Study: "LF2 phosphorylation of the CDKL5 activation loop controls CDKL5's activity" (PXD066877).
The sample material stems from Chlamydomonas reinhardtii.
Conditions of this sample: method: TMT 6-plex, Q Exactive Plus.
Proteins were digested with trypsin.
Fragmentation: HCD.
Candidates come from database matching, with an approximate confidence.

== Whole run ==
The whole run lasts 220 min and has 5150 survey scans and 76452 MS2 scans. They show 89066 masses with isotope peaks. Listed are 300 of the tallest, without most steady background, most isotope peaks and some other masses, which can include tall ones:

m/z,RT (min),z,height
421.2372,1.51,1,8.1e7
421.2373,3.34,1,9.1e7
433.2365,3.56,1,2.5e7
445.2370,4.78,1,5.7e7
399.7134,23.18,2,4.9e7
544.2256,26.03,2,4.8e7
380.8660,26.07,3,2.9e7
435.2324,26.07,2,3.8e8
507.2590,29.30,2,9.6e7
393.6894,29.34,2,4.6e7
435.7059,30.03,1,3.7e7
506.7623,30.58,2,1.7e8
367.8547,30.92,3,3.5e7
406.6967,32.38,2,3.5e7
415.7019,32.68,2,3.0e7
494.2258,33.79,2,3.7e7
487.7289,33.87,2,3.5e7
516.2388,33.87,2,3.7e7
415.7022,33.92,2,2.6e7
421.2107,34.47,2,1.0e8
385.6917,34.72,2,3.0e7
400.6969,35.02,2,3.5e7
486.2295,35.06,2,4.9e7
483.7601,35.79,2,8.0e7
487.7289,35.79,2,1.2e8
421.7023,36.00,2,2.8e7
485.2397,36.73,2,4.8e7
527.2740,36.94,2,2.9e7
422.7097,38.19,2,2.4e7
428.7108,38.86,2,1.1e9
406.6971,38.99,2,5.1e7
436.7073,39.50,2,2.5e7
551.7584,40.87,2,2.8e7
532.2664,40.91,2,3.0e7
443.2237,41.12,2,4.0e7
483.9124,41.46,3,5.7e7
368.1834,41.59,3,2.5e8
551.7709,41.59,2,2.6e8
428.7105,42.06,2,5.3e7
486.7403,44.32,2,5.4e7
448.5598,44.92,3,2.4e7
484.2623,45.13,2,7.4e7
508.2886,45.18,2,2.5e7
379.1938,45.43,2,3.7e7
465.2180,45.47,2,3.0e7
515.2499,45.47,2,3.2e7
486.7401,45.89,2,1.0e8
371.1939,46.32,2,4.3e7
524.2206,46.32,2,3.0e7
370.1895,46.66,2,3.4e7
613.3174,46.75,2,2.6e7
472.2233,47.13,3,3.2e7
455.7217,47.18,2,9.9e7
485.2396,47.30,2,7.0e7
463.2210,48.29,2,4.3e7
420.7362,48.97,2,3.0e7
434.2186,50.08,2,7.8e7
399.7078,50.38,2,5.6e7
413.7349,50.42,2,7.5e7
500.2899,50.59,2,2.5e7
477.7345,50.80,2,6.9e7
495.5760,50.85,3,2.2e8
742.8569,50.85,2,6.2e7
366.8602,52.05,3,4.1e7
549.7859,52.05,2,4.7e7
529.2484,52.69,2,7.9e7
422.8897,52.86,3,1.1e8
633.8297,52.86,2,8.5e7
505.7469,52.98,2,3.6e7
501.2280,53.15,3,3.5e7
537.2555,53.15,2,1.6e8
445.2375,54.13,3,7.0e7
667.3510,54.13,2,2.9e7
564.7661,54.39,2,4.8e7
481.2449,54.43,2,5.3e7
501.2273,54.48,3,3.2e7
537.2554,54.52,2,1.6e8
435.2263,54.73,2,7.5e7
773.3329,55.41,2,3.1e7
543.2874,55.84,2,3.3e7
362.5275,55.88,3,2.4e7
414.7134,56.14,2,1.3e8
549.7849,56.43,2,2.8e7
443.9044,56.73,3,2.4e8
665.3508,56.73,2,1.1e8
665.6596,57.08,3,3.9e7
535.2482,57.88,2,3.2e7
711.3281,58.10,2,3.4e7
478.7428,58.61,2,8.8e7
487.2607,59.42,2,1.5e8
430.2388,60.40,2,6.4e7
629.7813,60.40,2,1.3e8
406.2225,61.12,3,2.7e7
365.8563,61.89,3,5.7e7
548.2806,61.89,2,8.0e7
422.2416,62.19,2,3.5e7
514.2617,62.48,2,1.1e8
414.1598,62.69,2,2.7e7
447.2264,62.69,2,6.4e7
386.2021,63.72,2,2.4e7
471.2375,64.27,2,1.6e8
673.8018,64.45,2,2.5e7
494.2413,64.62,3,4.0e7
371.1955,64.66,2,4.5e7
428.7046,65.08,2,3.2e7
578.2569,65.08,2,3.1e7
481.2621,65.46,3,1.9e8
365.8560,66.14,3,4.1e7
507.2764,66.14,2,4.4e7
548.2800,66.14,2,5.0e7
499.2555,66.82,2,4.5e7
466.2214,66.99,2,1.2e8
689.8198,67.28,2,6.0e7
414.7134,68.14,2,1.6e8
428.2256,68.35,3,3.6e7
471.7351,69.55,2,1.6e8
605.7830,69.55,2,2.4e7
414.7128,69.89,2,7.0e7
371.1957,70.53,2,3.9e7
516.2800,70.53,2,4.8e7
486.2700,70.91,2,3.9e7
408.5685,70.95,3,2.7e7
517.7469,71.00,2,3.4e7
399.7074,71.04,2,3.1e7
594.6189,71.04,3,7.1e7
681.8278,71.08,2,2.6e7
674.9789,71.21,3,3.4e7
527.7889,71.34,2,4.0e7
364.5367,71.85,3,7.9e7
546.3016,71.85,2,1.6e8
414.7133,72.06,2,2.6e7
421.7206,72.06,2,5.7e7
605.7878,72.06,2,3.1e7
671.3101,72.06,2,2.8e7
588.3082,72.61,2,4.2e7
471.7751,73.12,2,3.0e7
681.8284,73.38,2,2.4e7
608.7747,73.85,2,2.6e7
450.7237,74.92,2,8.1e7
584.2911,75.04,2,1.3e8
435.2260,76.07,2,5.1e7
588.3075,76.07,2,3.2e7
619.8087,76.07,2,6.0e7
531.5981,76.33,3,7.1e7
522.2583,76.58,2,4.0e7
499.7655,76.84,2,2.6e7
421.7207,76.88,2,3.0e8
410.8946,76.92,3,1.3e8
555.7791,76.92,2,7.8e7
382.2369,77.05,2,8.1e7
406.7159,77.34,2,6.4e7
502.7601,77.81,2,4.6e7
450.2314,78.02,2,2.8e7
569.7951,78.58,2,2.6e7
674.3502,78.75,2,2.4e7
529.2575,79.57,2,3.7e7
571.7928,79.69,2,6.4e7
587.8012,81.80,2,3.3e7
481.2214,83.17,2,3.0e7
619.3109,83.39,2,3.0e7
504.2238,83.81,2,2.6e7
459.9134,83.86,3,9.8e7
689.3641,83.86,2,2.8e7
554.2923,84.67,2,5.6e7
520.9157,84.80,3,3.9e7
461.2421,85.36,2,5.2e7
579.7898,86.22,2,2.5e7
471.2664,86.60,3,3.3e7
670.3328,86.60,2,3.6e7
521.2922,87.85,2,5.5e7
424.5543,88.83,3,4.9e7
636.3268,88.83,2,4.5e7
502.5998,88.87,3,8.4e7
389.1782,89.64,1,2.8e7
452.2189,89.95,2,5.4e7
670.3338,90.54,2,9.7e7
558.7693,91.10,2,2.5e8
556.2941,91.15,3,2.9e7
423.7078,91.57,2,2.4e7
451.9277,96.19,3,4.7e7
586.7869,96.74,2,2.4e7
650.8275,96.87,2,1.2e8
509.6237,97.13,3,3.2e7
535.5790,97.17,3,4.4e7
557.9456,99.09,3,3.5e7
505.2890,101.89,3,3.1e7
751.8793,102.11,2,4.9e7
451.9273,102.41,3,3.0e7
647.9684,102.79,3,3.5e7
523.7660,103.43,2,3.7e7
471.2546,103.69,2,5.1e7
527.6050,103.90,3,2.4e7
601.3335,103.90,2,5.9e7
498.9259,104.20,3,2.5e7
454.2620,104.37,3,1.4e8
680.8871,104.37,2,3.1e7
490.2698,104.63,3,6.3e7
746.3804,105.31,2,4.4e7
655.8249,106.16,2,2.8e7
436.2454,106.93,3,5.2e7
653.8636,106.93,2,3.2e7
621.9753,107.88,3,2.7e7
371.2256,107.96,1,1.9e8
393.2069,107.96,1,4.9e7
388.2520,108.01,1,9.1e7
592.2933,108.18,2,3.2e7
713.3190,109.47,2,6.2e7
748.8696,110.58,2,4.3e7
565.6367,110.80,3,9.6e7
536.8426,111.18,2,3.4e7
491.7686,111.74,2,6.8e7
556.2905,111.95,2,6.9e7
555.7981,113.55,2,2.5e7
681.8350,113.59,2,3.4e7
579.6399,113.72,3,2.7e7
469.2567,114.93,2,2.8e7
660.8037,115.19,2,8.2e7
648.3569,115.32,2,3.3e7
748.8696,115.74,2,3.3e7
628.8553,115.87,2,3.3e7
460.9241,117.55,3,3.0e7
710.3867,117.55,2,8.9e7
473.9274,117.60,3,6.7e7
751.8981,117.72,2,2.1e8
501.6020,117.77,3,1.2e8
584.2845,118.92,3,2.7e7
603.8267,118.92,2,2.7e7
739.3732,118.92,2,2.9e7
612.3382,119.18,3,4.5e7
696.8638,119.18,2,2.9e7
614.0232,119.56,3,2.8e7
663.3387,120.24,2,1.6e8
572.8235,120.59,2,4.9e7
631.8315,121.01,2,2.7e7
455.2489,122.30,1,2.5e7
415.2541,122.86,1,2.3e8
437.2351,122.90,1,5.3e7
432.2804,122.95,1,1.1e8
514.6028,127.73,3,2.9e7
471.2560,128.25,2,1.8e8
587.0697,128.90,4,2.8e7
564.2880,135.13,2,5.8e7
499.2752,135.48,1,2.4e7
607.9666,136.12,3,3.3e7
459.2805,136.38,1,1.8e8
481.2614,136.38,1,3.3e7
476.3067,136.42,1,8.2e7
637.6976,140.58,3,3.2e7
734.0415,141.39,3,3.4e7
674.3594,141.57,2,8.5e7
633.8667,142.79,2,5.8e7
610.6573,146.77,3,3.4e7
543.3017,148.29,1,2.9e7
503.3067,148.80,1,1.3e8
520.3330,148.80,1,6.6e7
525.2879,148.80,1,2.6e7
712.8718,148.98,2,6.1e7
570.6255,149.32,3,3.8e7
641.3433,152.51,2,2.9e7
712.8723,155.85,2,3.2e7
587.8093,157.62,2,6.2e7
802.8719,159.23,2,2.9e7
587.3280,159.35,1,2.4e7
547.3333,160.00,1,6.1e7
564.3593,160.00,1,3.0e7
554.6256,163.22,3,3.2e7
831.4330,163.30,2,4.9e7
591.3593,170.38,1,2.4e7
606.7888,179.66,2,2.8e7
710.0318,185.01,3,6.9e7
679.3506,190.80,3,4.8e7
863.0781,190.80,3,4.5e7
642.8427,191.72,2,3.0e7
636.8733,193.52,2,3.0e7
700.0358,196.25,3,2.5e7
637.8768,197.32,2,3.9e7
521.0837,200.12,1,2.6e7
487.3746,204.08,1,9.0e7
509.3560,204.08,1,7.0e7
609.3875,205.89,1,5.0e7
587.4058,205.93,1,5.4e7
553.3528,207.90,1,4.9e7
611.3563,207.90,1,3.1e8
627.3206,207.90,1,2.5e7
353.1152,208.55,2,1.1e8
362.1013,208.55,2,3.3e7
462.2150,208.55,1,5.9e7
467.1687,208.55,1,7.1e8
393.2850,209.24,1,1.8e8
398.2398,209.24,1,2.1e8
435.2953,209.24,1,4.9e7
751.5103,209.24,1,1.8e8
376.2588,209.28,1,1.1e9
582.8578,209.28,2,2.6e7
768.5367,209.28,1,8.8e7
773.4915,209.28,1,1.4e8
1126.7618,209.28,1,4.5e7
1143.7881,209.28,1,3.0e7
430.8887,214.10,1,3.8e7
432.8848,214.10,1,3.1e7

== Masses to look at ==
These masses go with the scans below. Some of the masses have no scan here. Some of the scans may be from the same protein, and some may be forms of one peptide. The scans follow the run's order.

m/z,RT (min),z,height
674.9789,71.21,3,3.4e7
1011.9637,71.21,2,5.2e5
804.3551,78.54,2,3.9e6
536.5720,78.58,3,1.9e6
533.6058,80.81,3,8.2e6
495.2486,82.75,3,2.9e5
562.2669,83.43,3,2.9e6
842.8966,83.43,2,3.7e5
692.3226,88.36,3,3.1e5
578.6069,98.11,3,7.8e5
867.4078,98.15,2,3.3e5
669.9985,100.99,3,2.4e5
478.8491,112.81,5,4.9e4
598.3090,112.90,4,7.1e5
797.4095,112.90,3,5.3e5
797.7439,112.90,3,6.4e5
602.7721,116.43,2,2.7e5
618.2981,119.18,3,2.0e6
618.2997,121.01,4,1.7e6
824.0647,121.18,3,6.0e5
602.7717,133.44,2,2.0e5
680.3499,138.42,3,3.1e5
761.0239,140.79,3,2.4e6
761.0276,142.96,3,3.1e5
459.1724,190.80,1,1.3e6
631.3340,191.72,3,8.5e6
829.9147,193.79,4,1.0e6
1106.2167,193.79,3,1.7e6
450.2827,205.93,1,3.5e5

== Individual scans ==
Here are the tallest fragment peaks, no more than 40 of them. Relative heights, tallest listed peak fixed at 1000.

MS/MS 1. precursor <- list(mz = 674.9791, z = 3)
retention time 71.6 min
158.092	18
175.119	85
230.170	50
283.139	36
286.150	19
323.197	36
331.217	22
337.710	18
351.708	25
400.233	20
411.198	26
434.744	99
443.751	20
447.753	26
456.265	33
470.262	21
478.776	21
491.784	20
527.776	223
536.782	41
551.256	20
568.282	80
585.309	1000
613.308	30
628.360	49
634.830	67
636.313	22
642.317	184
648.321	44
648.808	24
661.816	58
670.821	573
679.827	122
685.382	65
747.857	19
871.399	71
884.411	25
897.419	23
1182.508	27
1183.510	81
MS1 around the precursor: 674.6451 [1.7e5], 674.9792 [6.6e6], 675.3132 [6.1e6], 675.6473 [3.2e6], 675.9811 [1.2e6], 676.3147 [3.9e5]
Likeliest peptide: [TMT6plex]-TTGRGPS[Phospho]ADGGGDPGQQR, secure
Peak identities: 158.09 y1-NH3, 175.12 y1, 230.17 cleaved tag, 283.14 internal PGQ, 286.15 y2-NH3, 323.20 b4++, 331.22 b1, 351.71 b5++, 400.23 b6++, 411.20 internal PGQQ, 434.74 b7-H3PO4++, 470.26 b8-H3PO4++, 527.78 b9-H3PO4++, 568.28 y5-NH3, 585.31 y5, 613.31 b12-H3PO4++, 628.36 b4-NH3, 642.32 p-H3PO4+++, 670.82 b13-H3PO4++, 685.38 b5-NH3, 747.86 b15-H3PO4++, 871.40 y9

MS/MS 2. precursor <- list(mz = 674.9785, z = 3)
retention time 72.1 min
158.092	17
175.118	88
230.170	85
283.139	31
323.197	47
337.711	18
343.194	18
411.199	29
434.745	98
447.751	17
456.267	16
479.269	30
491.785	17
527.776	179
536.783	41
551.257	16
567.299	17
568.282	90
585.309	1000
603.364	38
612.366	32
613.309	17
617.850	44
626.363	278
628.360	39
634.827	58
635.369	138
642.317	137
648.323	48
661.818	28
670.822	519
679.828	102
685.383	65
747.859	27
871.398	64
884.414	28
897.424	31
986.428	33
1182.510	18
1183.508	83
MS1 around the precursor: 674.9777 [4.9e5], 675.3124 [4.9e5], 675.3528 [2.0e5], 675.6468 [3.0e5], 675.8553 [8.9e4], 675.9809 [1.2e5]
Same precursor as scan 1. The peaks in common include scan 1's b4++, y1, y5 and y9.
Likeliest peptide: [TMT6plex]-TTGRGPS[Phospho]ADGGGDPGQQR, probable
Peak identities: 158.09 y1-NH3, 175.12 y1, 230.17 cleaved tag, 283.14 internal PGQ, 323.20 b4++, 343.19 b5-NH3++, 411.20 internal PGQQ, 434.75 b7-H3PO4++, 527.78 b9-H3PO4++, 568.28 y5-NH3, 585.31 y5, 613.31 b12-H3PO4++, 628.36 b4-NH3, 642.32 p-H3PO4+++, 670.82 b13-H3PO4++, 685.38 b5-NH3, 747.86 b15-H3PO4++, 871.40 y9, 986.43 y10

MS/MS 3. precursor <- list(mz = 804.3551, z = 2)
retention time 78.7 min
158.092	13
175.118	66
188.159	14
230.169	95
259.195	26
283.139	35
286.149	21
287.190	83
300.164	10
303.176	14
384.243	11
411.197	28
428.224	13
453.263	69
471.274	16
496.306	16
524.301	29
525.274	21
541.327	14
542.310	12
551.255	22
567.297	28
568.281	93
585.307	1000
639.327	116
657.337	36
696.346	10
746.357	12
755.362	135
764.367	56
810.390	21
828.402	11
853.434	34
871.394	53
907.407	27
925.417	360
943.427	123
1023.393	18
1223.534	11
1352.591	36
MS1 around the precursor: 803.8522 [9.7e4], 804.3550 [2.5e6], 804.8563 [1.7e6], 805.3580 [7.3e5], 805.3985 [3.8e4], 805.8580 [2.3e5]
Against scan 2, this peptide measures about 415.22 Da lighter. The peaks in common include that scan's y1, y5 and y9.
Likeliest peptide: [TMT6plex]-GPS[Phospho]ADGGGDPGQQR, secure
Peak identities: 158.09 y1-NH3, 175.12 y1, 230.17 cleaved tag, 259.20 a1, 283.14 internal PGQ, 286.15 y2-NH3, 287.19 b1, 303.18 y2, 384.24 b2, 411.20 internal PGQQ, 453.26 b3-H3PO4, 524.30 b4-H3PO4, 568.28 y5-NH3, 585.31 y5, 639.33 b5-H3PO4, 696.35 b6-H3PO4, 755.36 p-H3PO4++, 810.39 b8-H3PO4, 871.39 y9, 925.42 b9-H3PO4, 1023.39 b9, 1223.53 y13-H3PO4

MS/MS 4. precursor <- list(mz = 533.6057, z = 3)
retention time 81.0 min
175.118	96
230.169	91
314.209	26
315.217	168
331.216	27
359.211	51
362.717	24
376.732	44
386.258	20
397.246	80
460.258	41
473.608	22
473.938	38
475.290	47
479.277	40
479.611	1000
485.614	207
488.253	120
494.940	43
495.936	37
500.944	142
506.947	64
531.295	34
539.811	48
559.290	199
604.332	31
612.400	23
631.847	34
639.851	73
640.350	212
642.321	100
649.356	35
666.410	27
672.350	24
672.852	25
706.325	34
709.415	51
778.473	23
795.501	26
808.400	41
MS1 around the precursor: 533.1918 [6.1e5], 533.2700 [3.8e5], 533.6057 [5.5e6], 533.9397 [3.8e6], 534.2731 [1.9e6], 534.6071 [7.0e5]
Likeliest peptide: unidentified

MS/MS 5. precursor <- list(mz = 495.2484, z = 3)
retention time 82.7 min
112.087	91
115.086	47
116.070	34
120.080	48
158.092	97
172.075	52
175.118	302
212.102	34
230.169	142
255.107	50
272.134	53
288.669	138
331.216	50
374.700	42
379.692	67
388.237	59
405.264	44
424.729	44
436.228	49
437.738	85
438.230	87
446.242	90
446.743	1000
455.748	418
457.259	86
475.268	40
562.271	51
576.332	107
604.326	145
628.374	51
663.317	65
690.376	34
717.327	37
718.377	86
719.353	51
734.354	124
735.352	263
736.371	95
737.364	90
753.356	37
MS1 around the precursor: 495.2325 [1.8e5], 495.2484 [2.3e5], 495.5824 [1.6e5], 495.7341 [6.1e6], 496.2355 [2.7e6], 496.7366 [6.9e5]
Likeliest peptide: [TMT6plex]-EC[Carbamidomethyl]RT[Phospho]PAVVSR, probable
Peak identities: 112.09 R-NH3 immonium, 158.09 y1-NH3, 175.12 y1, 230.17 cleaved tag, 331.22 a1, 379.69 b4-H3PO4++, 562.27 b7++, 628.37 y6

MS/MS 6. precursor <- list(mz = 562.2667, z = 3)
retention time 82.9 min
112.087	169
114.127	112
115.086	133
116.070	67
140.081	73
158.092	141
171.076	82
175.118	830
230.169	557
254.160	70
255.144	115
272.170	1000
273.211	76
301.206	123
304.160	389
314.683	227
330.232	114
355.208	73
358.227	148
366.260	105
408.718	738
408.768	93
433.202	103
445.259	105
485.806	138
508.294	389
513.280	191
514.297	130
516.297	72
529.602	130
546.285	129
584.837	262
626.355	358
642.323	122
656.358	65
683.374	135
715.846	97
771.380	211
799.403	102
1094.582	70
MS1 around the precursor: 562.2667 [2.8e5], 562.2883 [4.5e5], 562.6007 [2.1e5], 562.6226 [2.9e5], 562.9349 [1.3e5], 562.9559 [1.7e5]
Likeliest peptide: [TMT6plex]-QSAS[Phospho]ADGGRLEER, secure
Peak identities: 112.09 R-NH3 immonium, 158.09 y1-NH3, 175.12 y1, 230.17 cleaved tag, 304.16 y2, 330.23 a1, 358.23 b1, 408.72 y7++, 433.20 y3, 445.26 b2, 516.30 b3, 529.60 p-H3PO4+++, 546.29 y4, 642.32 b11-H3PO4++, 656.36 b5-H3PO4, 771.38 b6-H3PO4, 799.40 y7-NH3

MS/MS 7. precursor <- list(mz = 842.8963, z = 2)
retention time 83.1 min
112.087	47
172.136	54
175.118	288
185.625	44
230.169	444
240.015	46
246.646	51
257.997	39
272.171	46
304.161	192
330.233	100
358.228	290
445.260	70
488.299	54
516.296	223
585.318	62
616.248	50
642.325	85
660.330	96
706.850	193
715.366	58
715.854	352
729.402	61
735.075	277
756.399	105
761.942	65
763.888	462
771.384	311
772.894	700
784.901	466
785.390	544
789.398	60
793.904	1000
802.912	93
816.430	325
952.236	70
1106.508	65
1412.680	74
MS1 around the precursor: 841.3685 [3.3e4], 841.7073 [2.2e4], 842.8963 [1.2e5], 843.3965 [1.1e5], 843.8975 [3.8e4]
The same neutral mass as scan 6, at another charge and at about the same time. Shared peaks include that scan's b1, b2, b3, y1 and y2.
Likeliest peptide: [TMT6plex]-QSAS[Phospho]ADGGRLEER, secure
Peak identities: 112.09 R-NH3 immonium, 175.12 y1, 230.17 cleaved tag, 304.16 y2, 330.23 a1, 358.23 b1, 445.26 b2, 488.30 a3, 516.30 b3, 585.32 b4-H3PO4, 642.33 b11-H3PO4++, 706.85 b12-H3PO4++, 771.38 b6-H3PO4, 793.90 p-H3PO4++, 816.43 y7, 1412.68 b12-H3PO4

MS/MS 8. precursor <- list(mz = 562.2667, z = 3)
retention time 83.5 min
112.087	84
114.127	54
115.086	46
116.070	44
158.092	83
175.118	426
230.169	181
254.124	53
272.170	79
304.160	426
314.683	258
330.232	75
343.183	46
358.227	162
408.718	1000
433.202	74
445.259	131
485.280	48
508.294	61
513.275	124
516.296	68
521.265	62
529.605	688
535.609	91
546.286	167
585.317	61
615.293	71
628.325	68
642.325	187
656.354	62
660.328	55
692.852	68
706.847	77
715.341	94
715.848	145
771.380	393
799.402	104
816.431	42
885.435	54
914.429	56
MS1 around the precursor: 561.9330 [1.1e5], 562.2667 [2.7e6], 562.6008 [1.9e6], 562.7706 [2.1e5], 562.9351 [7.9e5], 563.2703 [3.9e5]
Same precursor as scan 6. Recurring here: that scan's b1, b2, b3, y1, y2, y3, y4 and y7++.
Likeliest peptide: [TMT6plex]-QSAS[Phospho]ADGGRLEER, secure
Peak identities: 112.09 R-NH3 immonium, 158.09 y1-NH3, 175.12 y1, 230.17 cleaved tag, 304.16 y2, 330.23 a1, 343.18 y5-NH3++, 358.23 b1, 408.72 y7++, 433.20 y3, 445.26 b2, 516.30 b3, 521.27 b9-H3PO4++, 529.61 p-H3PO4+++, 546.29 y4, 585.32 b4-H3PO4, 615.29 y12-H3PO4++, 642.33 b11-H3PO4++, 656.35 b5-H3PO4, 706.85 b12-H3PO4++, 771.38 b6-H3PO4, 799.40 y7-NH3, 816.43 y7, 914.43 y8-NH3

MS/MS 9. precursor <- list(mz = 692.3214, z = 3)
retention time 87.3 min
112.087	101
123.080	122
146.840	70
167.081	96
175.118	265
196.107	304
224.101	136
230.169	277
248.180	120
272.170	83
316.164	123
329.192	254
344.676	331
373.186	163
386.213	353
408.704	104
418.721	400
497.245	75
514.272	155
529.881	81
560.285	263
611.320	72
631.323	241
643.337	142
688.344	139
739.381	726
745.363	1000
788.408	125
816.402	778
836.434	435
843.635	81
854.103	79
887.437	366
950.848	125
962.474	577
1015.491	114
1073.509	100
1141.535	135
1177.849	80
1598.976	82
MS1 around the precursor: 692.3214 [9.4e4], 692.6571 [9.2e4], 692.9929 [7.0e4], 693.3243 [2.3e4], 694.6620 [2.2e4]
Likeliest peptide: [TMT6plex]-SEGGAGGAAQGS[Phospho]PPQQGPGR, secure
Peak identities: 112.09 R-NH3 immonium, 175.12 y1, 230.17 cleaved tag, 329.19 y3, 386.21 y4, 418.72 y8++, 497.25 y5-NH3, 514.27 y5, 560.29 b4, 631.32 b5, 688.34 b6, 739.38 y7, 745.36 b7, 788.41 a8, 816.40 b8, 836.43 y8, 887.44 b9, 962.47 y10-H3PO4, 1015.49 b10, 1141.54 b12-H3PO4

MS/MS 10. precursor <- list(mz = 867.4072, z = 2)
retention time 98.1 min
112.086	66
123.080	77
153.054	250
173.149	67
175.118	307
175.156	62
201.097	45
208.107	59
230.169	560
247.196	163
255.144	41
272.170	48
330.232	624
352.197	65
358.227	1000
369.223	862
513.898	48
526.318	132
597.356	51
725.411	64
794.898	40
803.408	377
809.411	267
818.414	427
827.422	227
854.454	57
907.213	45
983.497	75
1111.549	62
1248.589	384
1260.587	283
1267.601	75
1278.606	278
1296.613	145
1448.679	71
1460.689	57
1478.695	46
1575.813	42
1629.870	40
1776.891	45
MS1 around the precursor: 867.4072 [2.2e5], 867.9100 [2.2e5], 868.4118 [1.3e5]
Likeliest peptide: [TMT6plex]-QPAAGAEEAGSS[Phospho]PPR, probable; or [TMT6plex]-QPAAGAEEAGS[Phospho]SPPR, outside chance
Same sequence; the site is what is uncertain.
Peak identities (best match): 112.09 R-NH3 immonium, 175.12 y1, 230.17 cleaved tag, 255.14 y2-NH3, 272.17 y2, 330.23 a1, 352.20 y3-NH3, 358.23 b1, 369.22 y3, 526.32 b3, 597.36 b4, 725.41 b6, 818.41 p-H3PO4++, 854.45 b7, 983.50 b8, 1111.55 b10, 1267.60 b12-H3PO4, 1278.61 y14-H3PO4

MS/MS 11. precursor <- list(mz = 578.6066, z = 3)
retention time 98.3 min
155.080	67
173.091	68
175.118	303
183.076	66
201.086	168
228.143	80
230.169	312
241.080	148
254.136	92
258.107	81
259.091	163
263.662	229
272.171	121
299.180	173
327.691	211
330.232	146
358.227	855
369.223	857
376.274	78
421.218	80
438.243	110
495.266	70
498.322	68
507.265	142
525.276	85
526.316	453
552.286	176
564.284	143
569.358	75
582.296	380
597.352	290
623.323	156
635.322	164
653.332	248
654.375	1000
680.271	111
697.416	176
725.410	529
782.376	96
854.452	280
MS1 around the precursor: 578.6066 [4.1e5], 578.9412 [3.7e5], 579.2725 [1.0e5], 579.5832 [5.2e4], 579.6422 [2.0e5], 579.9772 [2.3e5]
The same neutral mass as scan 10, at another charge and at about the same time. The peaks in common include that scan's b1, b3, b4, b6, b7, y1, y2 and y3.
Likeliest peptide: [TMT6plex]-QPAAGAEEAGSS[Phospho]PPR, probable
Peak identities: 173.09 internal AE-CO, 175.12 y1, 183.08 internal AE-H2O, 201.09 internal AE, 230.17 cleaved tag, 241.08 internal EE-H2O, 258.11 internal GAE, 259.09 internal EE, 272.17 y2, 330.23 a1, 358.23 b1, 369.22 y3, 438.24 y4-H3PO4, 498.32 a3, 525.28 y5-H3PO4, 526.32 b3, 569.36 a4, 582.30 y6-H3PO4, 597.35 b4, 653.33 y7-H3PO4, 654.38 b5, 680.27 y6, 697.42 a6, 725.41 b6, 782.38 y8-H3PO4, 854.45 b7

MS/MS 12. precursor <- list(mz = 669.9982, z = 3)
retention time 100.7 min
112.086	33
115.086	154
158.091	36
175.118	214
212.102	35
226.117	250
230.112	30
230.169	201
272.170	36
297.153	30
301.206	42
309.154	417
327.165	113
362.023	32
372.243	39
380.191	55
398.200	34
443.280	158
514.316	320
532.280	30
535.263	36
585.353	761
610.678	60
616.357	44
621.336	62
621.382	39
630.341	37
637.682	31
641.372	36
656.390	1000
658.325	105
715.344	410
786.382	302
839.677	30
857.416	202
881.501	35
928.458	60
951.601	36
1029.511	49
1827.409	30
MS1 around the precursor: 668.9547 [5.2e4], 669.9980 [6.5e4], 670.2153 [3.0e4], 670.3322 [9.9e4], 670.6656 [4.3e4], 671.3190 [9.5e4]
Likeliest peptide: [TMT6plex]-AAAAAAPQTAAAGGS[Phospho]AGTQR, probable
Peak identities: 112.09 R-NH3 immonium, 158.09 y1-NH3, 175.12 y1, 212.10 internal QT-H2O, 226.12 internal PQ, 230.11 internal QT, 230.17 cleaved tag, 297.15 internal APQ, 301.21 b1, 309.15 internal PQT-H2O, 327.17 internal PQT, 372.24 b2, 398.20 internal APQT, 443.28 b3, 514.32 b4, 532.28 y5, 585.35 b5, 656.39 b6, 658.33 y7-H3PO4, 715.34 y8-H3PO4, 786.38 y9-H3PO4, 857.42 y10-H3PO4, 881.50 b8, 928.46 y11-H3PO4

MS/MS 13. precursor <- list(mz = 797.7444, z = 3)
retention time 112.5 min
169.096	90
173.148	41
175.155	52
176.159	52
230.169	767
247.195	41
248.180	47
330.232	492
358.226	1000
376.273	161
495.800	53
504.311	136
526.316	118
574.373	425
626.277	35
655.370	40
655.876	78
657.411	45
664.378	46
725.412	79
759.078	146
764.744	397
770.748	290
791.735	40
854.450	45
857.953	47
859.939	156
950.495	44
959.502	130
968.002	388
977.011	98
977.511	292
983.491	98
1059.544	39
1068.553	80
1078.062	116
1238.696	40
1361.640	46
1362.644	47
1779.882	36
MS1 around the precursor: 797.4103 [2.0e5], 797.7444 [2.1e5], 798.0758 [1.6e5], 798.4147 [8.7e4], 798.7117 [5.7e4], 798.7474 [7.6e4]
Likeliest peptide: [TMT6plex]-QPAAGAEEAGSSPPRT[Phospho]PTK[TMT6plex] with an M+1 precursor, secure
Peak identities: 169.10 internal PA, 230.17 cleaved tag, 330.23 a1, 358.23 b1, 376.27 y1, 504.31 y7-H3PO4++, 526.32 b3, 574.37 y3, 655.37 y11-H3PO4++, 655.88 y11-H3PO4++ isotope, 657.41 y4-H3PO4, 725.41 b6, 764.74 p-H3PO4+++, 791.74 p-NH3+++, 854.45 b7, 859.94 b16-H3PO4++, 968.00 y18-H3PO4++, 983.49 b8, 1238.70 y10-H3PO4

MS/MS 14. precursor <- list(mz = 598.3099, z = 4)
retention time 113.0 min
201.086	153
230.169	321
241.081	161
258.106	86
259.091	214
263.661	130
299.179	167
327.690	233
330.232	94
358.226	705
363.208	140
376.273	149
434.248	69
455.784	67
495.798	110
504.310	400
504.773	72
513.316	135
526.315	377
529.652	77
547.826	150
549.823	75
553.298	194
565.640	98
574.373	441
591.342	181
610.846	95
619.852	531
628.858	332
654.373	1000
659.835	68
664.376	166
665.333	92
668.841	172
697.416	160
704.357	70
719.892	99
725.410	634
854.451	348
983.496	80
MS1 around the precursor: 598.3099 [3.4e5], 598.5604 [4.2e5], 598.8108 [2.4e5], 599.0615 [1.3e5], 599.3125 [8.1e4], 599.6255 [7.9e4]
Against scan 10, the neutral mass is about 656.41 Da heavier. Shared peaks include that scan's b1, b3, b6, b7 and b8.
Likeliest peptide: [TMT6plex]-QPAAGAEEAGSSPPRT[Phospho]PTK[TMT6plex], secure
Peak identities: 201.09 internal AE, 230.17 cleaved tag, 241.08 internal EE-H2O, 258.11 internal GAE, 259.09 internal EE, 330.23 a1, 358.23 b1, 376.27 y1, 455.78 y6-H3PO4++, 504.31 y7-H3PO4++, 504.77 y6++, 526.32 b3, 547.83 y8-H3PO4++, 553.30 y7++, 574.37 y3, 591.34 y9-H3PO4++, 619.85 y10-H3PO4++, 654.37 b5, 659.84 y10-H2O++, 668.84 y10++, 697.42 a6, 704.36 y11++, 719.89 y12-H3PO4++, 725.41 b6, 854.45 b7, 983.50 b8

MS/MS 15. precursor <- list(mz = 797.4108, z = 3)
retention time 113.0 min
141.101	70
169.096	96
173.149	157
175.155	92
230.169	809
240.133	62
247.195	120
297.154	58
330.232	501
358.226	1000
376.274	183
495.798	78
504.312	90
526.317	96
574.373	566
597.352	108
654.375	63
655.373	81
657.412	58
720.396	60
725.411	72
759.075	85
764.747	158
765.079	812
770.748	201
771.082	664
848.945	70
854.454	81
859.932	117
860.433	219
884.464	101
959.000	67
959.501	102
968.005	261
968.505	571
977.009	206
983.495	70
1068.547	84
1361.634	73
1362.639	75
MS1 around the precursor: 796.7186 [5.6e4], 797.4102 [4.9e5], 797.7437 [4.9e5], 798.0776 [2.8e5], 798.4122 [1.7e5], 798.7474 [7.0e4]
The same neutral mass as scan 14, in a different charge state and at about the same time. The peaks in common include that scan's b1, b3, b5, b6, b7, b8, y1 and y3.
Likeliest peptide: [TMT6plex]-QPAAGAEEAGSSPPRT[Phospho]PTK[TMT6plex], probable
Peak identities: 141.10 internal PA-CO, 169.10 internal PA, 230.17 cleaved tag, 240.13 internal PAA, 297.15 internal PAAG, 330.23 a1, 358.23 b1, 376.27 y1, 504.31 y7-H3PO4++, 526.32 b3, 574.37 y3, 597.35 b4, 654.38 b5, 655.37 y11-H3PO4++, 657.41 y4-H3PO4, 725.41 b6, 764.75 p-H3PO4+++, 854.45 b7, 859.93 b16-H3PO4++, 860.43 b16-H3PO4++ isotope, 968.01 y18-H3PO4++, 968.51 y18-H3PO4++ isotope, 983.50 b8

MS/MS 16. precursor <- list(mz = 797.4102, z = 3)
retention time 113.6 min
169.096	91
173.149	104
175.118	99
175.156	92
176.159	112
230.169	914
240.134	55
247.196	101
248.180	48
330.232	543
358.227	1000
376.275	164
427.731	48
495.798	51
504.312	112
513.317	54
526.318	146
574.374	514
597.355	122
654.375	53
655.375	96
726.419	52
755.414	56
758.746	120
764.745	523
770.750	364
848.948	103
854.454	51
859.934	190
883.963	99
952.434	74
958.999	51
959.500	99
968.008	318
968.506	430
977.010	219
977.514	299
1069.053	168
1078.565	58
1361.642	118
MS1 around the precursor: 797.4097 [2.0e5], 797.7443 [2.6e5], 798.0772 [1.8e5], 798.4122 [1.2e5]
Same neutral mass as scan 14, at another charge. The peaks in common include that scan's b1, b3, b5, b7, y1 and y3.
Likeliest peptide: [TMT6plex]-QPAAGAEEAGSSPPRT[Phospho]PTK[TMT6plex], favoured; or [TMT6plex]-QPAAGAEEAGSS[Phospho]PPRTPTK[TMT6plex], outside chance; or [TMT6plex]-QPAAGAEEAGS[Phospho]SPPRTPTK[TMT6plex], outside chance
Same sequence; the site is what is uncertain.
Peak identities (best match): 169.10 internal PA, 230.17 cleaved tag, 240.13 internal PAA, 330.23 a1, 358.23 b1, 376.28 y1, 504.31 y7-H3PO4++, 526.32 b3, 574.37 y3, 597.36 b4, 654.38 b5, 655.38 y11-H3PO4++, 764.75 p-H3PO4+++, 854.45 b7, 859.93 b16-H3PO4++, 883.96 y16-H3PO4++, 968.01 y18-H3PO4++, 968.51 y18-H3PO4++ isotope

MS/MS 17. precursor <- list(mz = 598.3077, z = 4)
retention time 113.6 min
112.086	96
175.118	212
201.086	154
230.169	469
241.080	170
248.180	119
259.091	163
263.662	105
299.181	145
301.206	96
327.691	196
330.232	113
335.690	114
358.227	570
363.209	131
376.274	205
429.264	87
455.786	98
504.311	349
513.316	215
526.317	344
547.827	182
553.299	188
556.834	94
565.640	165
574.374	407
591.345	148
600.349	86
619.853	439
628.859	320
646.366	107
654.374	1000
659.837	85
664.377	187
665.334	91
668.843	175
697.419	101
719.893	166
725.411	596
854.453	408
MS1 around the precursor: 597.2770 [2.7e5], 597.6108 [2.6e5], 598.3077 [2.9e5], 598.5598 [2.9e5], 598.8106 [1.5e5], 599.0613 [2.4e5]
Same precursor as scan 14. Shared peaks include scan 14's b3, b5, b6, b7, y1, y3, y7++ and y10++.
Likeliest peptide: [TMT6plex]-QPAAGAEEAGSSPPRT[Phospho]PTK[TMT6plex], probable
Peak identities: 112.09 R-NH3 immonium, 201.09 internal AE, 230.17 cleaved tag, 241.08 internal EE-H2O, 259.09 internal EE, 330.23 a1, 358.23 b1, 376.27 y1, 455.79 y6-H3PO4++, 504.31 y7-H3PO4++, 526.32 b3, 547.83 y8-H3PO4++, 553.30 y7++, 574.37 y3, 591.35 y9-H3PO4++, 619.85 y10-H3PO4++, 654.37 b5, 659.84 y10-H2O++, 668.84 y10++, 697.42 a6, 719.89 y12-H3PO4++, 725.41 b6, 854.45 b7

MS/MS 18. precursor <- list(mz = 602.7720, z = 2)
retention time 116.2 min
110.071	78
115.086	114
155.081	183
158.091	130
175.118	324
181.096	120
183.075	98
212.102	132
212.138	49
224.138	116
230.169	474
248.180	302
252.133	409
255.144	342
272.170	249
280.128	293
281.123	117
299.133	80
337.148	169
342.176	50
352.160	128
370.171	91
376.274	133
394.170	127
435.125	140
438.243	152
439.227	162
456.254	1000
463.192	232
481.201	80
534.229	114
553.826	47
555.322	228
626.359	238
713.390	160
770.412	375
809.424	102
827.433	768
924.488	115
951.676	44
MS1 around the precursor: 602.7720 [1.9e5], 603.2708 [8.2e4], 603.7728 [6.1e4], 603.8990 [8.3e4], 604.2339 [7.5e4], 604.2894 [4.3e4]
Likeliest peptide: [Acetyl]-AGPGS[Phospho]SPLGSPR, favoured; or [Acetyl]-AGPGSS[Phospho]PLGSPR, outside chance
Same sequence; the site is what is uncertain.
Peak identities (best match): 158.09 y1-NH3, 175.12 y1, 212.10 internal GPG, 255.14 y2-NH3, 272.17 y2, 342.18 y3-NH3, 394.17 b5-H3PO4, 481.20 b6-H3PO4, 626.36 y6, 713.39 y7

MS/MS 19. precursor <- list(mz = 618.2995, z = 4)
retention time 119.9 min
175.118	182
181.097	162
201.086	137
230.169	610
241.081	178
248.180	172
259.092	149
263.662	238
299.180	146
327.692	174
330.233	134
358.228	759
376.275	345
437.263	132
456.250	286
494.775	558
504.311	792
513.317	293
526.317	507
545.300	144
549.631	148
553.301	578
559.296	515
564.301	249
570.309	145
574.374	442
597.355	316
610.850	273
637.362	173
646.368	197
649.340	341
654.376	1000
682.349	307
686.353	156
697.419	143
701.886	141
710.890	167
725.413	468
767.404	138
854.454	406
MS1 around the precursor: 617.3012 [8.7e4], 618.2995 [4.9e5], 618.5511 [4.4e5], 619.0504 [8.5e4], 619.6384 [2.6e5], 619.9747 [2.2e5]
Relative to scan 15, this peptide measures about 79.96 Da heavier. The peaks in common include scan 15's b1, b3, b4, b5, b6, b7, y1 and y3.
Likeliest peptide: [TMT6plex]-QPAAGAEEAGSS[Phospho]PPRT[Phospho]PTK[TMT6plex], probable; or [TMT6plex]-QPAAGAEEAGS[Phospho]SPPRT[Phospho]PTK[TMT6plex], outside chance
Same sequence; the site is what is uncertain.
Peak identities (best match): 201.09 internal AE, 230.17 cleaved tag, 241.08 internal EE-H2O, 259.09 internal EE, 330.23 a1, 358.23 b1, 376.28 y1, 456.25 y5++, 504.31 y7-H3PO4++, 526.32 b3, 553.30 y7++, 574.37 y3, 597.36 b4, 654.38 b5, 697.42 a6, 725.41 b6, 854.45 b7

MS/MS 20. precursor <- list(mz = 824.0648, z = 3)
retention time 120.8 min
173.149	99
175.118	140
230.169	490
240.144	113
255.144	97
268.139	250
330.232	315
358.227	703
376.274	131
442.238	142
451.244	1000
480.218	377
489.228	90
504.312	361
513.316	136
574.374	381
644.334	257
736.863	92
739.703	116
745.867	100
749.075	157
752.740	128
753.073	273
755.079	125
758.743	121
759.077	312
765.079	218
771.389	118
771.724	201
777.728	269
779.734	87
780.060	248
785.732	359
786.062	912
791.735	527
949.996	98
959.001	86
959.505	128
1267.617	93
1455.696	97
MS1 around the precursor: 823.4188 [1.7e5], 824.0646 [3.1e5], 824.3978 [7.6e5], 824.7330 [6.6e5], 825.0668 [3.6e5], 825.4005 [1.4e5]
Likeliest peptide: [TMT6plex]-QPAAGAEEAGSS[Phospho]PPRT[Phospho]PTK[TMT6plex], uncertain; or [TMT6plex]-QPAAGAEEAGS[Phospho]SPPRT[Phospho]PTK[TMT6plex], outside chance
Same sequence; the site is what is uncertain.
Peak identities (best match): 230.17 cleaved tag, 330.23 a1, 358.23 b1, 376.27 y1, 504.31 y7-H3PO4++, 574.37 y3, 1267.62 b12-H3PO4

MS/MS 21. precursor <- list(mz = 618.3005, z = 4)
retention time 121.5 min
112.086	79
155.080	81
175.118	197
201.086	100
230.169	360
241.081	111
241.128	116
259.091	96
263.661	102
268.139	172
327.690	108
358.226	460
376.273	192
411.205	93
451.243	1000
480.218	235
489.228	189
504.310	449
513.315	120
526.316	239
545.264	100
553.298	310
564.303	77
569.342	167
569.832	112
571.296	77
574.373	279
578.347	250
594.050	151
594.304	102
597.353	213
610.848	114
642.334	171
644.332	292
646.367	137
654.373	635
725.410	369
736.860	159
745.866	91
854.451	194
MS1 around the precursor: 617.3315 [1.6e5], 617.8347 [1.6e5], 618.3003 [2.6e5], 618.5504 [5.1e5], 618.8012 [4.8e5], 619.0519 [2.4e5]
Same precursor as scan 19, but 2 min later. The peaks in common include scan 19's b3, b4, b5, b6, b7, y1, y3 and y7++.
Likeliest peptide: [TMT6plex]-QPAAGAEEAGSS[Phospho]PPRT[Phospho]PTK[TMT6plex], probable; or [TMT6plex]-QPAAGAEEAGS[Phospho]SPPRT[Phospho]PTK[TMT6plex], outside chance
Same sequence; the site is what is uncertain.
Peak identities (best match): 112.09 R-NH3 immonium, 230.17 cleaved tag, 358.23 b1, 376.27 y1, 504.31 y7-H3PO4++, 526.32 b3, 553.30 y7++, 574.37 y3, 597.35 b4, 654.37 b5, 725.41 b6, 854.45 b7

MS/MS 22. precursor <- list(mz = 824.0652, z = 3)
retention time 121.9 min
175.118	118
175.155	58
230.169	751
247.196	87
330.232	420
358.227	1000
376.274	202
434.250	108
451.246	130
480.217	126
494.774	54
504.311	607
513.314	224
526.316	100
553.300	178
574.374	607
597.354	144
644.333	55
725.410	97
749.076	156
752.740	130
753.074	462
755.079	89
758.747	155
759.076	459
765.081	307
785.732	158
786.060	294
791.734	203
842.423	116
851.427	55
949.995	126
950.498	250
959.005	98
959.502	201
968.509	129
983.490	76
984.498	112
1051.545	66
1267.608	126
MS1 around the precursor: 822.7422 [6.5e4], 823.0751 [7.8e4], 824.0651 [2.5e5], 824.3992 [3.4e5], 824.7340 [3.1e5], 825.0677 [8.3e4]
The same neutral mass as scan 21, at another charge and at about the same time. Shared peaks include scan 21's b1, b3, b4, b6, y1, y3 and y7++.
Likeliest peptide: [TMT6plex]-QPAAGAEEAGSS[Phospho]PPRT[Phospho]PTK[TMT6plex], favoured; or [TMT6plex]-QPAAGAEEAGS[Phospho]SPPRT[Phospho]PTK[TMT6plex], outside chance
Same sequence; the site is what is uncertain.
Peak identities (best match): 230.17 cleaved tag, 330.23 a1, 358.23 b1, 376.27 y1, 504.31 y7-H3PO4++, 526.32 b3, 553.30 y7++, 574.37 y3, 597.35 b4, 725.41 b6, 983.49 b8, 1267.61 b12-H3PO4

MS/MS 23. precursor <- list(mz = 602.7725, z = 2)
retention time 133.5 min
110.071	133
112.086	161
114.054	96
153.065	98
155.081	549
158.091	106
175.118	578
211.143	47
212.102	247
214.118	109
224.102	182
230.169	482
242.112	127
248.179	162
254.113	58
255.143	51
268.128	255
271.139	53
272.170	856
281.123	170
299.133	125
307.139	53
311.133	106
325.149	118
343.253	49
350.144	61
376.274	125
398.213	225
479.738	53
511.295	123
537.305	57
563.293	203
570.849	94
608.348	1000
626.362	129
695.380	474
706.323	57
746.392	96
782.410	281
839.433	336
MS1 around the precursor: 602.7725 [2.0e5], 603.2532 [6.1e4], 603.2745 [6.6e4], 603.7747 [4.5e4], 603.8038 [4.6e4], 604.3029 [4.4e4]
Likeliest peptide: [Acetyl]-AGPGSSPLGS[Phospho]PR, secure
Peak identities: 112.09 R-NH3 immonium, 114.05 b1, 153.07 b2-H2O, 155.08 internal GP, 158.09 y1-NH3, 175.12 y1, 211.14 internal PL, 212.10 internal GPG, 224.10 internal PGS-H2O, 242.11 internal PGS, 255.14 y2-NH3, 268.13 b3, 272.17 y2, 299.13 internal GPGS, 307.14 b4-H2O, 325.15 b4, 398.21 y4-H3PO4, 511.30 y5-H3PO4, 608.35 y6-H3PO4, 695.38 y7-H3PO4, 706.32 y6, 782.41 y8-H3PO4, 839.43 y9-H3PO4

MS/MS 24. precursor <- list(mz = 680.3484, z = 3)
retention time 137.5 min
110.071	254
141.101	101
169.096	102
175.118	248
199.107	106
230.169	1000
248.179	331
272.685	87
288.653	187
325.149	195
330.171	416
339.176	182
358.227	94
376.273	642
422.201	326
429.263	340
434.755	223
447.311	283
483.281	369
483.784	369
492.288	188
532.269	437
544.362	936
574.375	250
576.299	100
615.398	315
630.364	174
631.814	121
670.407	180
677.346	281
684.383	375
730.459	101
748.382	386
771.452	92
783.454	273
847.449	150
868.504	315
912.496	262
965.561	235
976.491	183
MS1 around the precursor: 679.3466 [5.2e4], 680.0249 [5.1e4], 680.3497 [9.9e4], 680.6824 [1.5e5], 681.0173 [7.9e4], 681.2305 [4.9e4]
Likeliest peptide: [TMT6plex]-GAAM[Oxidation]TAVEPPTGS[Phospho]PAK[TMT6plex], probable
Peak identities: 141.10 internal PA-CO, 169.10 internal PA, 199.11 internal PT, 230.17 cleaved tag, 272.69 y3++, 358.23 b2, 376.27 y1, 429.26 b3, 434.76 y7-H3PO4++, 447.31 y2, 483.28 y8-H3PO4++, 483.78 y8-H3PO4++ isotope, 532.27 y8++, 544.36 y3, 576.30 b4, 670.41 y5-H3PO4, 677.35 b5, 684.38 b6-CH4SO, 748.38 b6, 771.45 y6-H3PO4, 783.45 b7-CH4SO, 847.45 b7, 868.50 y7-H3PO4, 912.50 b8-CH4SO, 965.56 y8-H3PO4, 976.49 b8

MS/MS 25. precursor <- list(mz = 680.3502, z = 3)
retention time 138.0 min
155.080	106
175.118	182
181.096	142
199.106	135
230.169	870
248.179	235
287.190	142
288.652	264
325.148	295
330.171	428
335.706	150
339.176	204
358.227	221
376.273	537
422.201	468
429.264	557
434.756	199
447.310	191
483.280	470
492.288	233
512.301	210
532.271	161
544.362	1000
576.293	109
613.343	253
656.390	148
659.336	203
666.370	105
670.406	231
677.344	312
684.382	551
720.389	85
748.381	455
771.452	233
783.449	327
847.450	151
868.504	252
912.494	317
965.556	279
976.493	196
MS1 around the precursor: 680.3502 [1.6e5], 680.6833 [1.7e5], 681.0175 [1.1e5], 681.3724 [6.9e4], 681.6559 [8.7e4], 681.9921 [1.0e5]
The same precursor as scan 24. Shared peaks include scan 24's b5, b6, b7, b8, y1, y2, y3 and y8++.
Likeliest peptide: [TMT6plex]-GAAM[Oxidation]TAVEPPTGS[Phospho]PAK[TMT6plex], secure
Peak identities: 181.10 internal PT-H2O, 199.11 internal PT, 230.17 cleaved tag, 287.19 b1, 335.71 y5-H3PO4++, 358.23 b2, 376.27 y1, 429.26 b3, 434.76 y7-H3PO4++, 447.31 y2, 483.28 y8-H3PO4++, 512.30 b4-CH4SO, 532.27 y8++, 544.36 y3, 576.29 b4, 613.34 b5-CH4SO, 659.34 b5-H2O, 670.41 y5-H3PO4, 677.34 b5, 684.38 b6-CH4SO, 720.39 a6, 748.38 b6, 771.45 y6-H3PO4, 783.45 b7-CH4SO, 847.45 b7, 868.50 y7-H3PO4, 912.49 b8-CH4SO, 965.56 y8-H3PO4, 976.49 b8

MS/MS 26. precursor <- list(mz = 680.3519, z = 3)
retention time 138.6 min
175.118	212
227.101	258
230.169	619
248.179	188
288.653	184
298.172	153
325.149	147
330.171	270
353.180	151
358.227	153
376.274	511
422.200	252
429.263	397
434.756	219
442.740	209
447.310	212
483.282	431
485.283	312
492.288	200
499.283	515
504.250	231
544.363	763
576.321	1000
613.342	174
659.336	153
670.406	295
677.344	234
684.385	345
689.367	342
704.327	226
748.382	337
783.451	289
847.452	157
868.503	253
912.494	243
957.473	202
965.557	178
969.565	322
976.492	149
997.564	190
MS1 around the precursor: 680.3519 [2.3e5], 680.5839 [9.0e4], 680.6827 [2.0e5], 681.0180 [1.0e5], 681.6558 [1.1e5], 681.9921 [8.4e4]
The same precursor as scan 25. Shared peaks include that scan's b3, b5, b6, b7, b8, y1, y2 and y3.
Likeliest peptide: [TMT6plex]-GAAM[Oxidation]TAVEPPTGS[Phospho]PAK[TMT6plex], probable
Peak identities: 230.17 cleaved tag, 353.18 internal PPTG, 358.23 b2, 376.27 y1, 429.26 b3, 434.76 y7-H3PO4++, 447.31 y2, 483.28 y8-H3PO4++, 544.36 y3, 659.34 b5-H2O, 670.41 y5-H3PO4, 677.34 b5, 684.39 b6-CH4SO, 748.38 b6, 783.45 b7-CH4SO, 847.45 b7, 868.50 y7-H3PO4, 912.49 b8-CH4SO, 965.56 y8-H3PO4, 976.49 b8

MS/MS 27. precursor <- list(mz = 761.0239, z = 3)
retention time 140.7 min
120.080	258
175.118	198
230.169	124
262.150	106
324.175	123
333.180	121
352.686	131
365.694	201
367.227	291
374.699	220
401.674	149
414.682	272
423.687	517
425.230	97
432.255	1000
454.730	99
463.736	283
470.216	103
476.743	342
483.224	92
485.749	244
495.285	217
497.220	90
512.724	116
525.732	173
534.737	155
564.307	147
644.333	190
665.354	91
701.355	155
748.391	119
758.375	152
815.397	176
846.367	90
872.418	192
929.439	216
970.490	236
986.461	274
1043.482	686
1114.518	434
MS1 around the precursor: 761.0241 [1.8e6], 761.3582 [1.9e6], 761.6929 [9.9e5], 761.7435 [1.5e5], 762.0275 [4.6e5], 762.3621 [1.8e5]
Likeliest peptide: [TMT6plex]-HQS[Phospho]TTFGVAGGGGGGGPDGLSR, favoured; or [TMT6plex]-HQST[Phospho]TFGVAGGGGGGGPDGLSR, outside chance
Same sequence; the site is what is uncertain.
Peak identities (best match): 120.08 F immonium, 175.12 y1, 230.17 cleaved tag, 262.15 y2, 333.18 b4-H3PO4++, 367.23 b1, 423.69 b5-H2O++, 432.26 y4, 485.75 b7-H3PO4++, 495.29 b2, 497.22 b6-H2O++, 525.73 b7-H2O++, 534.74 b7++, 564.31 b3-H3PO4, 644.33 y6, 665.35 b4-H3PO4, 701.36 y7, 758.38 y8, 815.40 y9, 846.37 b5-H2O, 872.42 y10, 929.44 y11, 970.49 b7-H3PO4, 986.46 y12, 1043.48 y13, 1114.52 y14

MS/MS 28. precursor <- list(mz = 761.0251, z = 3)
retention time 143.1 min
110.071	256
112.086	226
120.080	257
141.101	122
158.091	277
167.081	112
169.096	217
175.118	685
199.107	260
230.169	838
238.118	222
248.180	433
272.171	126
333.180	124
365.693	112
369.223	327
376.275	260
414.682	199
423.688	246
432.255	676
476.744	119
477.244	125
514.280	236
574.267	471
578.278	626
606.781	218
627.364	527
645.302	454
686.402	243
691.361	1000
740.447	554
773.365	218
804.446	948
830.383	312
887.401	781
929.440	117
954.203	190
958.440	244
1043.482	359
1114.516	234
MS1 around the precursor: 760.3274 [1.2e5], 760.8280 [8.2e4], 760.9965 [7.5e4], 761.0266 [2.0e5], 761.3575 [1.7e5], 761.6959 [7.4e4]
Likeliest peptide: [TMT6plex]-HQS[Phospho]TTFGVAGGGGGGGPDGLSR, uncertain; or [TMT6plex]-HQST[Phospho]TFGVAGGGGGGGPDGLSR, uncertain
Same sequence; the site is what is uncertain.
Peak identities (best match): 110.07 H immonium, 112.09 R-NH3 immonium, 120.08 F immonium, 158.09 y1-NH3, 175.12 y1, 230.17 cleaved tag, 333.18 b4-H3PO4++, 423.69 b5-H2O++, 432.26 y4, 929.44 y11, 1043.48 y13, 1114.52 y14

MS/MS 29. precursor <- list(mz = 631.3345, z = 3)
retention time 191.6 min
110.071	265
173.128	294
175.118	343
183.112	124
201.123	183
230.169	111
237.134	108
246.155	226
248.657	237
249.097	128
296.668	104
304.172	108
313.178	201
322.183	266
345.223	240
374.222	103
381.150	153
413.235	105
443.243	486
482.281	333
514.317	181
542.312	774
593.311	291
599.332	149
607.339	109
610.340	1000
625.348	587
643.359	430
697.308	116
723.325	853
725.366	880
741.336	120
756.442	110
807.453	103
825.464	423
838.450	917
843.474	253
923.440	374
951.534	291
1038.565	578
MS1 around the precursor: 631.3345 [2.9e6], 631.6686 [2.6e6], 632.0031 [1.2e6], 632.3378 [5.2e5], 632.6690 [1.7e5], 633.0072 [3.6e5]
Likeliest peptide: [TMT6plex]-GSS[Phospho]VTLSIIDQHVAR, probable
Peak identities: 110.07 H immonium, 173.13 internal VT-CO, 175.12 y1, 183.11 internal VT-H2O, 201.12 internal VT, 230.17 cleaved tag, 237.13 internal HV, 246.16 y2, 345.22 y3, 374.22 b2, 381.15 internal DQH, 443.24 b3-H3PO4, 482.28 y4, 542.31 b4-H3PO4, 593.31 y5-NH3, 610.34 y5, 643.36 b5-H3PO4, 723.33 b5-H2O, 725.37 y6, 741.34 b5, 756.44 b6-H3PO4, 838.45 y7, 843.47 b7-H3PO4, 923.44 b7-H2O, 951.53 y8, 1038.57 y9

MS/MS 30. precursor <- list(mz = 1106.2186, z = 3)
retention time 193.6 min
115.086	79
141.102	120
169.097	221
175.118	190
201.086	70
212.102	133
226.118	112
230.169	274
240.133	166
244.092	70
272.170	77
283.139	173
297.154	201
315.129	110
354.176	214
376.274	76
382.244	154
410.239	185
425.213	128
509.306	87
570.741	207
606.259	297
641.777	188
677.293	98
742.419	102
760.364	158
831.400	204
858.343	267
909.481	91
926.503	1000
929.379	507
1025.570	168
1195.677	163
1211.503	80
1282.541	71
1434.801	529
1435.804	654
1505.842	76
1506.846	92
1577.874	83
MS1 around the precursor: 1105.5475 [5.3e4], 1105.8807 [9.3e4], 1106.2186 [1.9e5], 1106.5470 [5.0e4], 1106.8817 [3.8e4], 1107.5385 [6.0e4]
Likeliest peptide: [TMT6plex]-TSTS[Phospho]GDAPGGAAAAGGEAAAPAAGLVPSPQQLTR with an M+2 precursor, outside chance; or [TMT6plex]-TS[Phospho]TSGDAPGGAAAAGGEAAAPAAGLVPSPQQLTR with an M+2 precursor, outside chance; or [TMT6plex]-TST[Phospho]SGDAPGGAAAAGGEAAAPAAGLVPSPQQLTR with an M+2 precursor, outside chance; or [TMT6plex]-T[Phospho]STSGDAPGGAAAAGGEAAAPAAGLVPSPQQLTR with an M+2 precursor, outside chance
Same sequence; the site is what is uncertain.
Peak identities (best match): 141.10 internal AP-CO, 169.10 internal AP, 175.12 y1, 201.09 internal EA, 212.10 internal PGG, 226.12 internal PQ, 230.17 cleaved tag, 240.13 internal AAP, 244.09 internal GDA, 283.14 internal APGG, 297.15 internal PAAG, 315.13 internal AGGE, 354.18 internal PQQ, 410.24 internal PAAGL, 425.21 internal PGGAAA, 509.31 internal PAAGLV, 742.42 y6, 760.36 b6-H3PO4, 831.40 b7-H3PO4, 858.34 b6, 909.48 y8-NH3, 926.50 y8, 929.38 b7, 1025.57 y9, 1195.68 y11, 1211.50 b11, 1282.54 b12, 1434.80 y14, 1435.80 y14 isotope, 1505.84 y15, 1506.85 y15 isotope

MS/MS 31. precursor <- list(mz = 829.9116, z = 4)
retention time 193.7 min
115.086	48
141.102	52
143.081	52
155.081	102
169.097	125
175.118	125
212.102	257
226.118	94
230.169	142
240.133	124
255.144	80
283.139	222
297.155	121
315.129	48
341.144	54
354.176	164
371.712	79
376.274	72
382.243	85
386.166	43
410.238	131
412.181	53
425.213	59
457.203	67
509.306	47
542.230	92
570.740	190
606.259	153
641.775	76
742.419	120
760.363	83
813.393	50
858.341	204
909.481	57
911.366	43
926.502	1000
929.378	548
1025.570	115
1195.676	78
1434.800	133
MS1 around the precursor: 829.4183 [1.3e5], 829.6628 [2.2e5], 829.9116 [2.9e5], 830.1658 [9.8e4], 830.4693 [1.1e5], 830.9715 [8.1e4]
Likeliest peptide: [TMT6plex]-TS[Phospho]TSGDAPGGAAAAGGEAAAPAAGLVPSPQQLTR with an M+2 precursor, outside chance; or [TMT6plex]-TSTS[Phospho]GDAPGGAAAAGGEAAAPAAGLVPSPQQLTR with an M+2 precursor, outside chance; or [TMT6plex]-TST[Phospho]SGDAPGGAAAAGGEAAAPAAGLVPSPQQLTR with an M+2 precursor, outside chance
Same sequence; the site is what is uncertain.
Peak identities (best match): 115.09 internal AA-CO, 141.10 internal AP-CO, 143.08 internal AA, 155.08 internal PG, 169.10 internal AP, 175.12 y1, 212.10 internal PGG, 226.12 internal PQ, 230.17 cleaved tag, 240.13 internal AAP, 283.14 internal APGG, 297.16 internal PAAG, 315.13 internal AGGE, 341.14 internal GDAP, 354.18 internal PQQ, 371.71 y6++, 410.24 internal PAAGL, 425.21 internal PGGAAA, 509.31 internal PAAGLV, 742.42 y6, 760.36 b6-H3PO4, 858.34 b6, 909.48 y8-NH3, 911.37 b7-H2O, 926.50 y8, 929.38 b7, 1025.57 y9, 1195.68 y11, 1434.80 y14

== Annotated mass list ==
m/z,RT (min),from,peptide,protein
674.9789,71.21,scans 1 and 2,[TMT6plex]-TTGRGPS[Phospho]ADGGGDPGQQR,Flagellar associated protein (A0A2K3D764)
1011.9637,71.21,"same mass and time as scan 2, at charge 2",[TMT6plex]-TTGRGPS[Phospho]ADGGGDPGQQR,Flagellar associated protein (A0A2K3D764)
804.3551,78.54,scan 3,[TMT6plex]-GPS[Phospho]ADGGGDPGQQR,Flagellar associated protein (A0A2K3D764)
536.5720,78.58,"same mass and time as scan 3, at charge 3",[TMT6plex]-GPS[Phospho]ADGGGDPGQQR,Flagellar associated protein (A0A2K3D764)
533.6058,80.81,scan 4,unknown,-
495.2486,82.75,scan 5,[TMT6plex]-EC[Carbamidomethyl]RT[Phospho]PAVVSR,Flagellar associated protein (A8IHM6)
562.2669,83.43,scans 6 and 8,[TMT6plex]-QSAS[Phospho]ADGGRLEER,Uncharacterized protein (A0A2K3CNK3)
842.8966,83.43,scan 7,[TMT6plex]-QSAS[Phospho]ADGGRLEER,Uncharacterized protein (A0A2K3CNK3)
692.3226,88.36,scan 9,[TMT6plex]-SEGGAGGAAQGS[Phospho]PPQQGPGR,Uncharacterized protein (A0A2K3CNK3)
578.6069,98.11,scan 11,[TMT6plex]-QPAAGAEEAGSS[Phospho]PPR,Flagellar associated protein (A0A2K3D3H6)
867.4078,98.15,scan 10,[TMT6plex]-QPAAGAEEAGSS[Phospho]PPR (site uncertain),Flagellar associated protein (A0A2K3D3H6)
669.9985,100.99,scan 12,[TMT6plex]-AAAAAAPQTAAAGGS[Phospho]AGTQR,Flagellar associated protein (A0A2K3D764)
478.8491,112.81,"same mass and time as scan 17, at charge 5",[TMT6plex]-QPAAGAEEAGSSPPRT[Phospho]PTK[TMT6plex],Flagellar associated protein (A0A2K3D3H6)
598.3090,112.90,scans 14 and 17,[TMT6plex]-QPAAGAEEAGSSPPRT[Phospho]PTK[TMT6plex],Flagellar associated protein (A0A2K3D3H6)
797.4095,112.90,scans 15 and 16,[TMT6plex]-QPAAGAEEAGSSPPRT[Phospho]PTK[TMT6plex],Flagellar associated protein (A0A2K3D3H6)
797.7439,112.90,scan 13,[TMT6plex]-QPAAGAEEAGSSPPRT[Phospho]PTK[TMT6plex] with an M+1 precursor,Flagellar associated protein (A0A2K3D3H6)
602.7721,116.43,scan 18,[Acetyl]-AGPGS[Phospho]SPLGSPR (site uncertain),Flagellar associated protein (A8IHM6)
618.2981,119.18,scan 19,[TMT6plex]-QPAAGAEEAGSS[Phospho]PPRT[Phospho]PTK[TMT6plex] (site uncertain),Flagellar associated protein (A0A2K3D3H6)
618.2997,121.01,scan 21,[TMT6plex]-QPAAGAEEAGSS[Phospho]PPRT[Phospho]PTK[TMT6plex] (site uncertain),Flagellar associated protein (A0A2K3D3H6)
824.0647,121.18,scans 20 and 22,[TMT6plex]-QPAAGAEEAGSS[Phospho]PPRT[Phospho]PTK[TMT6plex] (site uncertain),Flagellar associated protein (A0A2K3D3H6)
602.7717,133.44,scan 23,[Acetyl]-AGPGSSPLGS[Phospho]PR,Flagellar associated protein (A8IHM6)
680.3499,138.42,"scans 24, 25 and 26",[TMT6plex]-GAAM[Oxidation]TAVEPPTGS[Phospho]PAK[TMT6plex],Flagellar associated protein (A0A2K3D764)
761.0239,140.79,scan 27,[TMT6plex]-HQS[Phospho]TTFGVAGGGGGGGPDGLSR (site uncertain),Flagellar associated protein (A0A2K3D3H6)
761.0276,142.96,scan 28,[TMT6plex]-HQS[Phospho]TTFGVAGGGGGGGPDGLSR (site uncertain),Flagellar associated protein (A0A2K3D3H6)
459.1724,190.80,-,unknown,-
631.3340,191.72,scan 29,[TMT6plex]-GSS[Phospho]VTLSIIDQHVAR,Flagellar associated protein (A0A2K3D764)
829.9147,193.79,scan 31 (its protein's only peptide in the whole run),[TMT6plex]-TS[Phospho]TSGDAPGGAAAAGGEAAAPAAGLVPSPQQLTR with an M+2 precursor (only a guess),"Uncharacterized protein (A0A2K3DF11), if the peptide is right (rests on one peptide)"
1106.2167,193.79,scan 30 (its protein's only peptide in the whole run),[TMT6plex]-TSTS[Phospho]GDAPGGAAAAGGEAAAPAAGLVPSPQQLTR with an M+2 precursor (site uncertain),Uncharacterized protein (A0A2K3DF11) (rests on one peptide)
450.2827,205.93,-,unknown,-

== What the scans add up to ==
- Scans 1, 2, 3, 12, 24, 25, 26 and 29: 5 peptides of Flagellar associated protein (CHLRE_11g467531v5, A0A2K3D764). These scans cover residues 13-45 and 367-402 of its 421 residues.
- Scans 5, 18 and 23: 2 peptides of Flagellar associated protein (CHLRE_07g326900v5, A8IHM6). These scans cover residues 2-13 and 151-160 of its 224 residues.
- Scans 6, 7, 8 and 9: 2 peptides of Uncharacterized protein (CHLRE_18g749797v5, A0A2K3CNK3). These scans cover residues 22-41 and 158-170 of its 1801 residues.
- Scans 10, 11, 13, 14, 15, 16, 17, 19, 21, 22, 27 and 28: 3 peptides of Flagellar associated protein (CHLRE_12g497450v5, A0A2K3D3H6). These scans cover residues 229-250 and 485-503 of its 601 residues. Scan 20 may belong here too.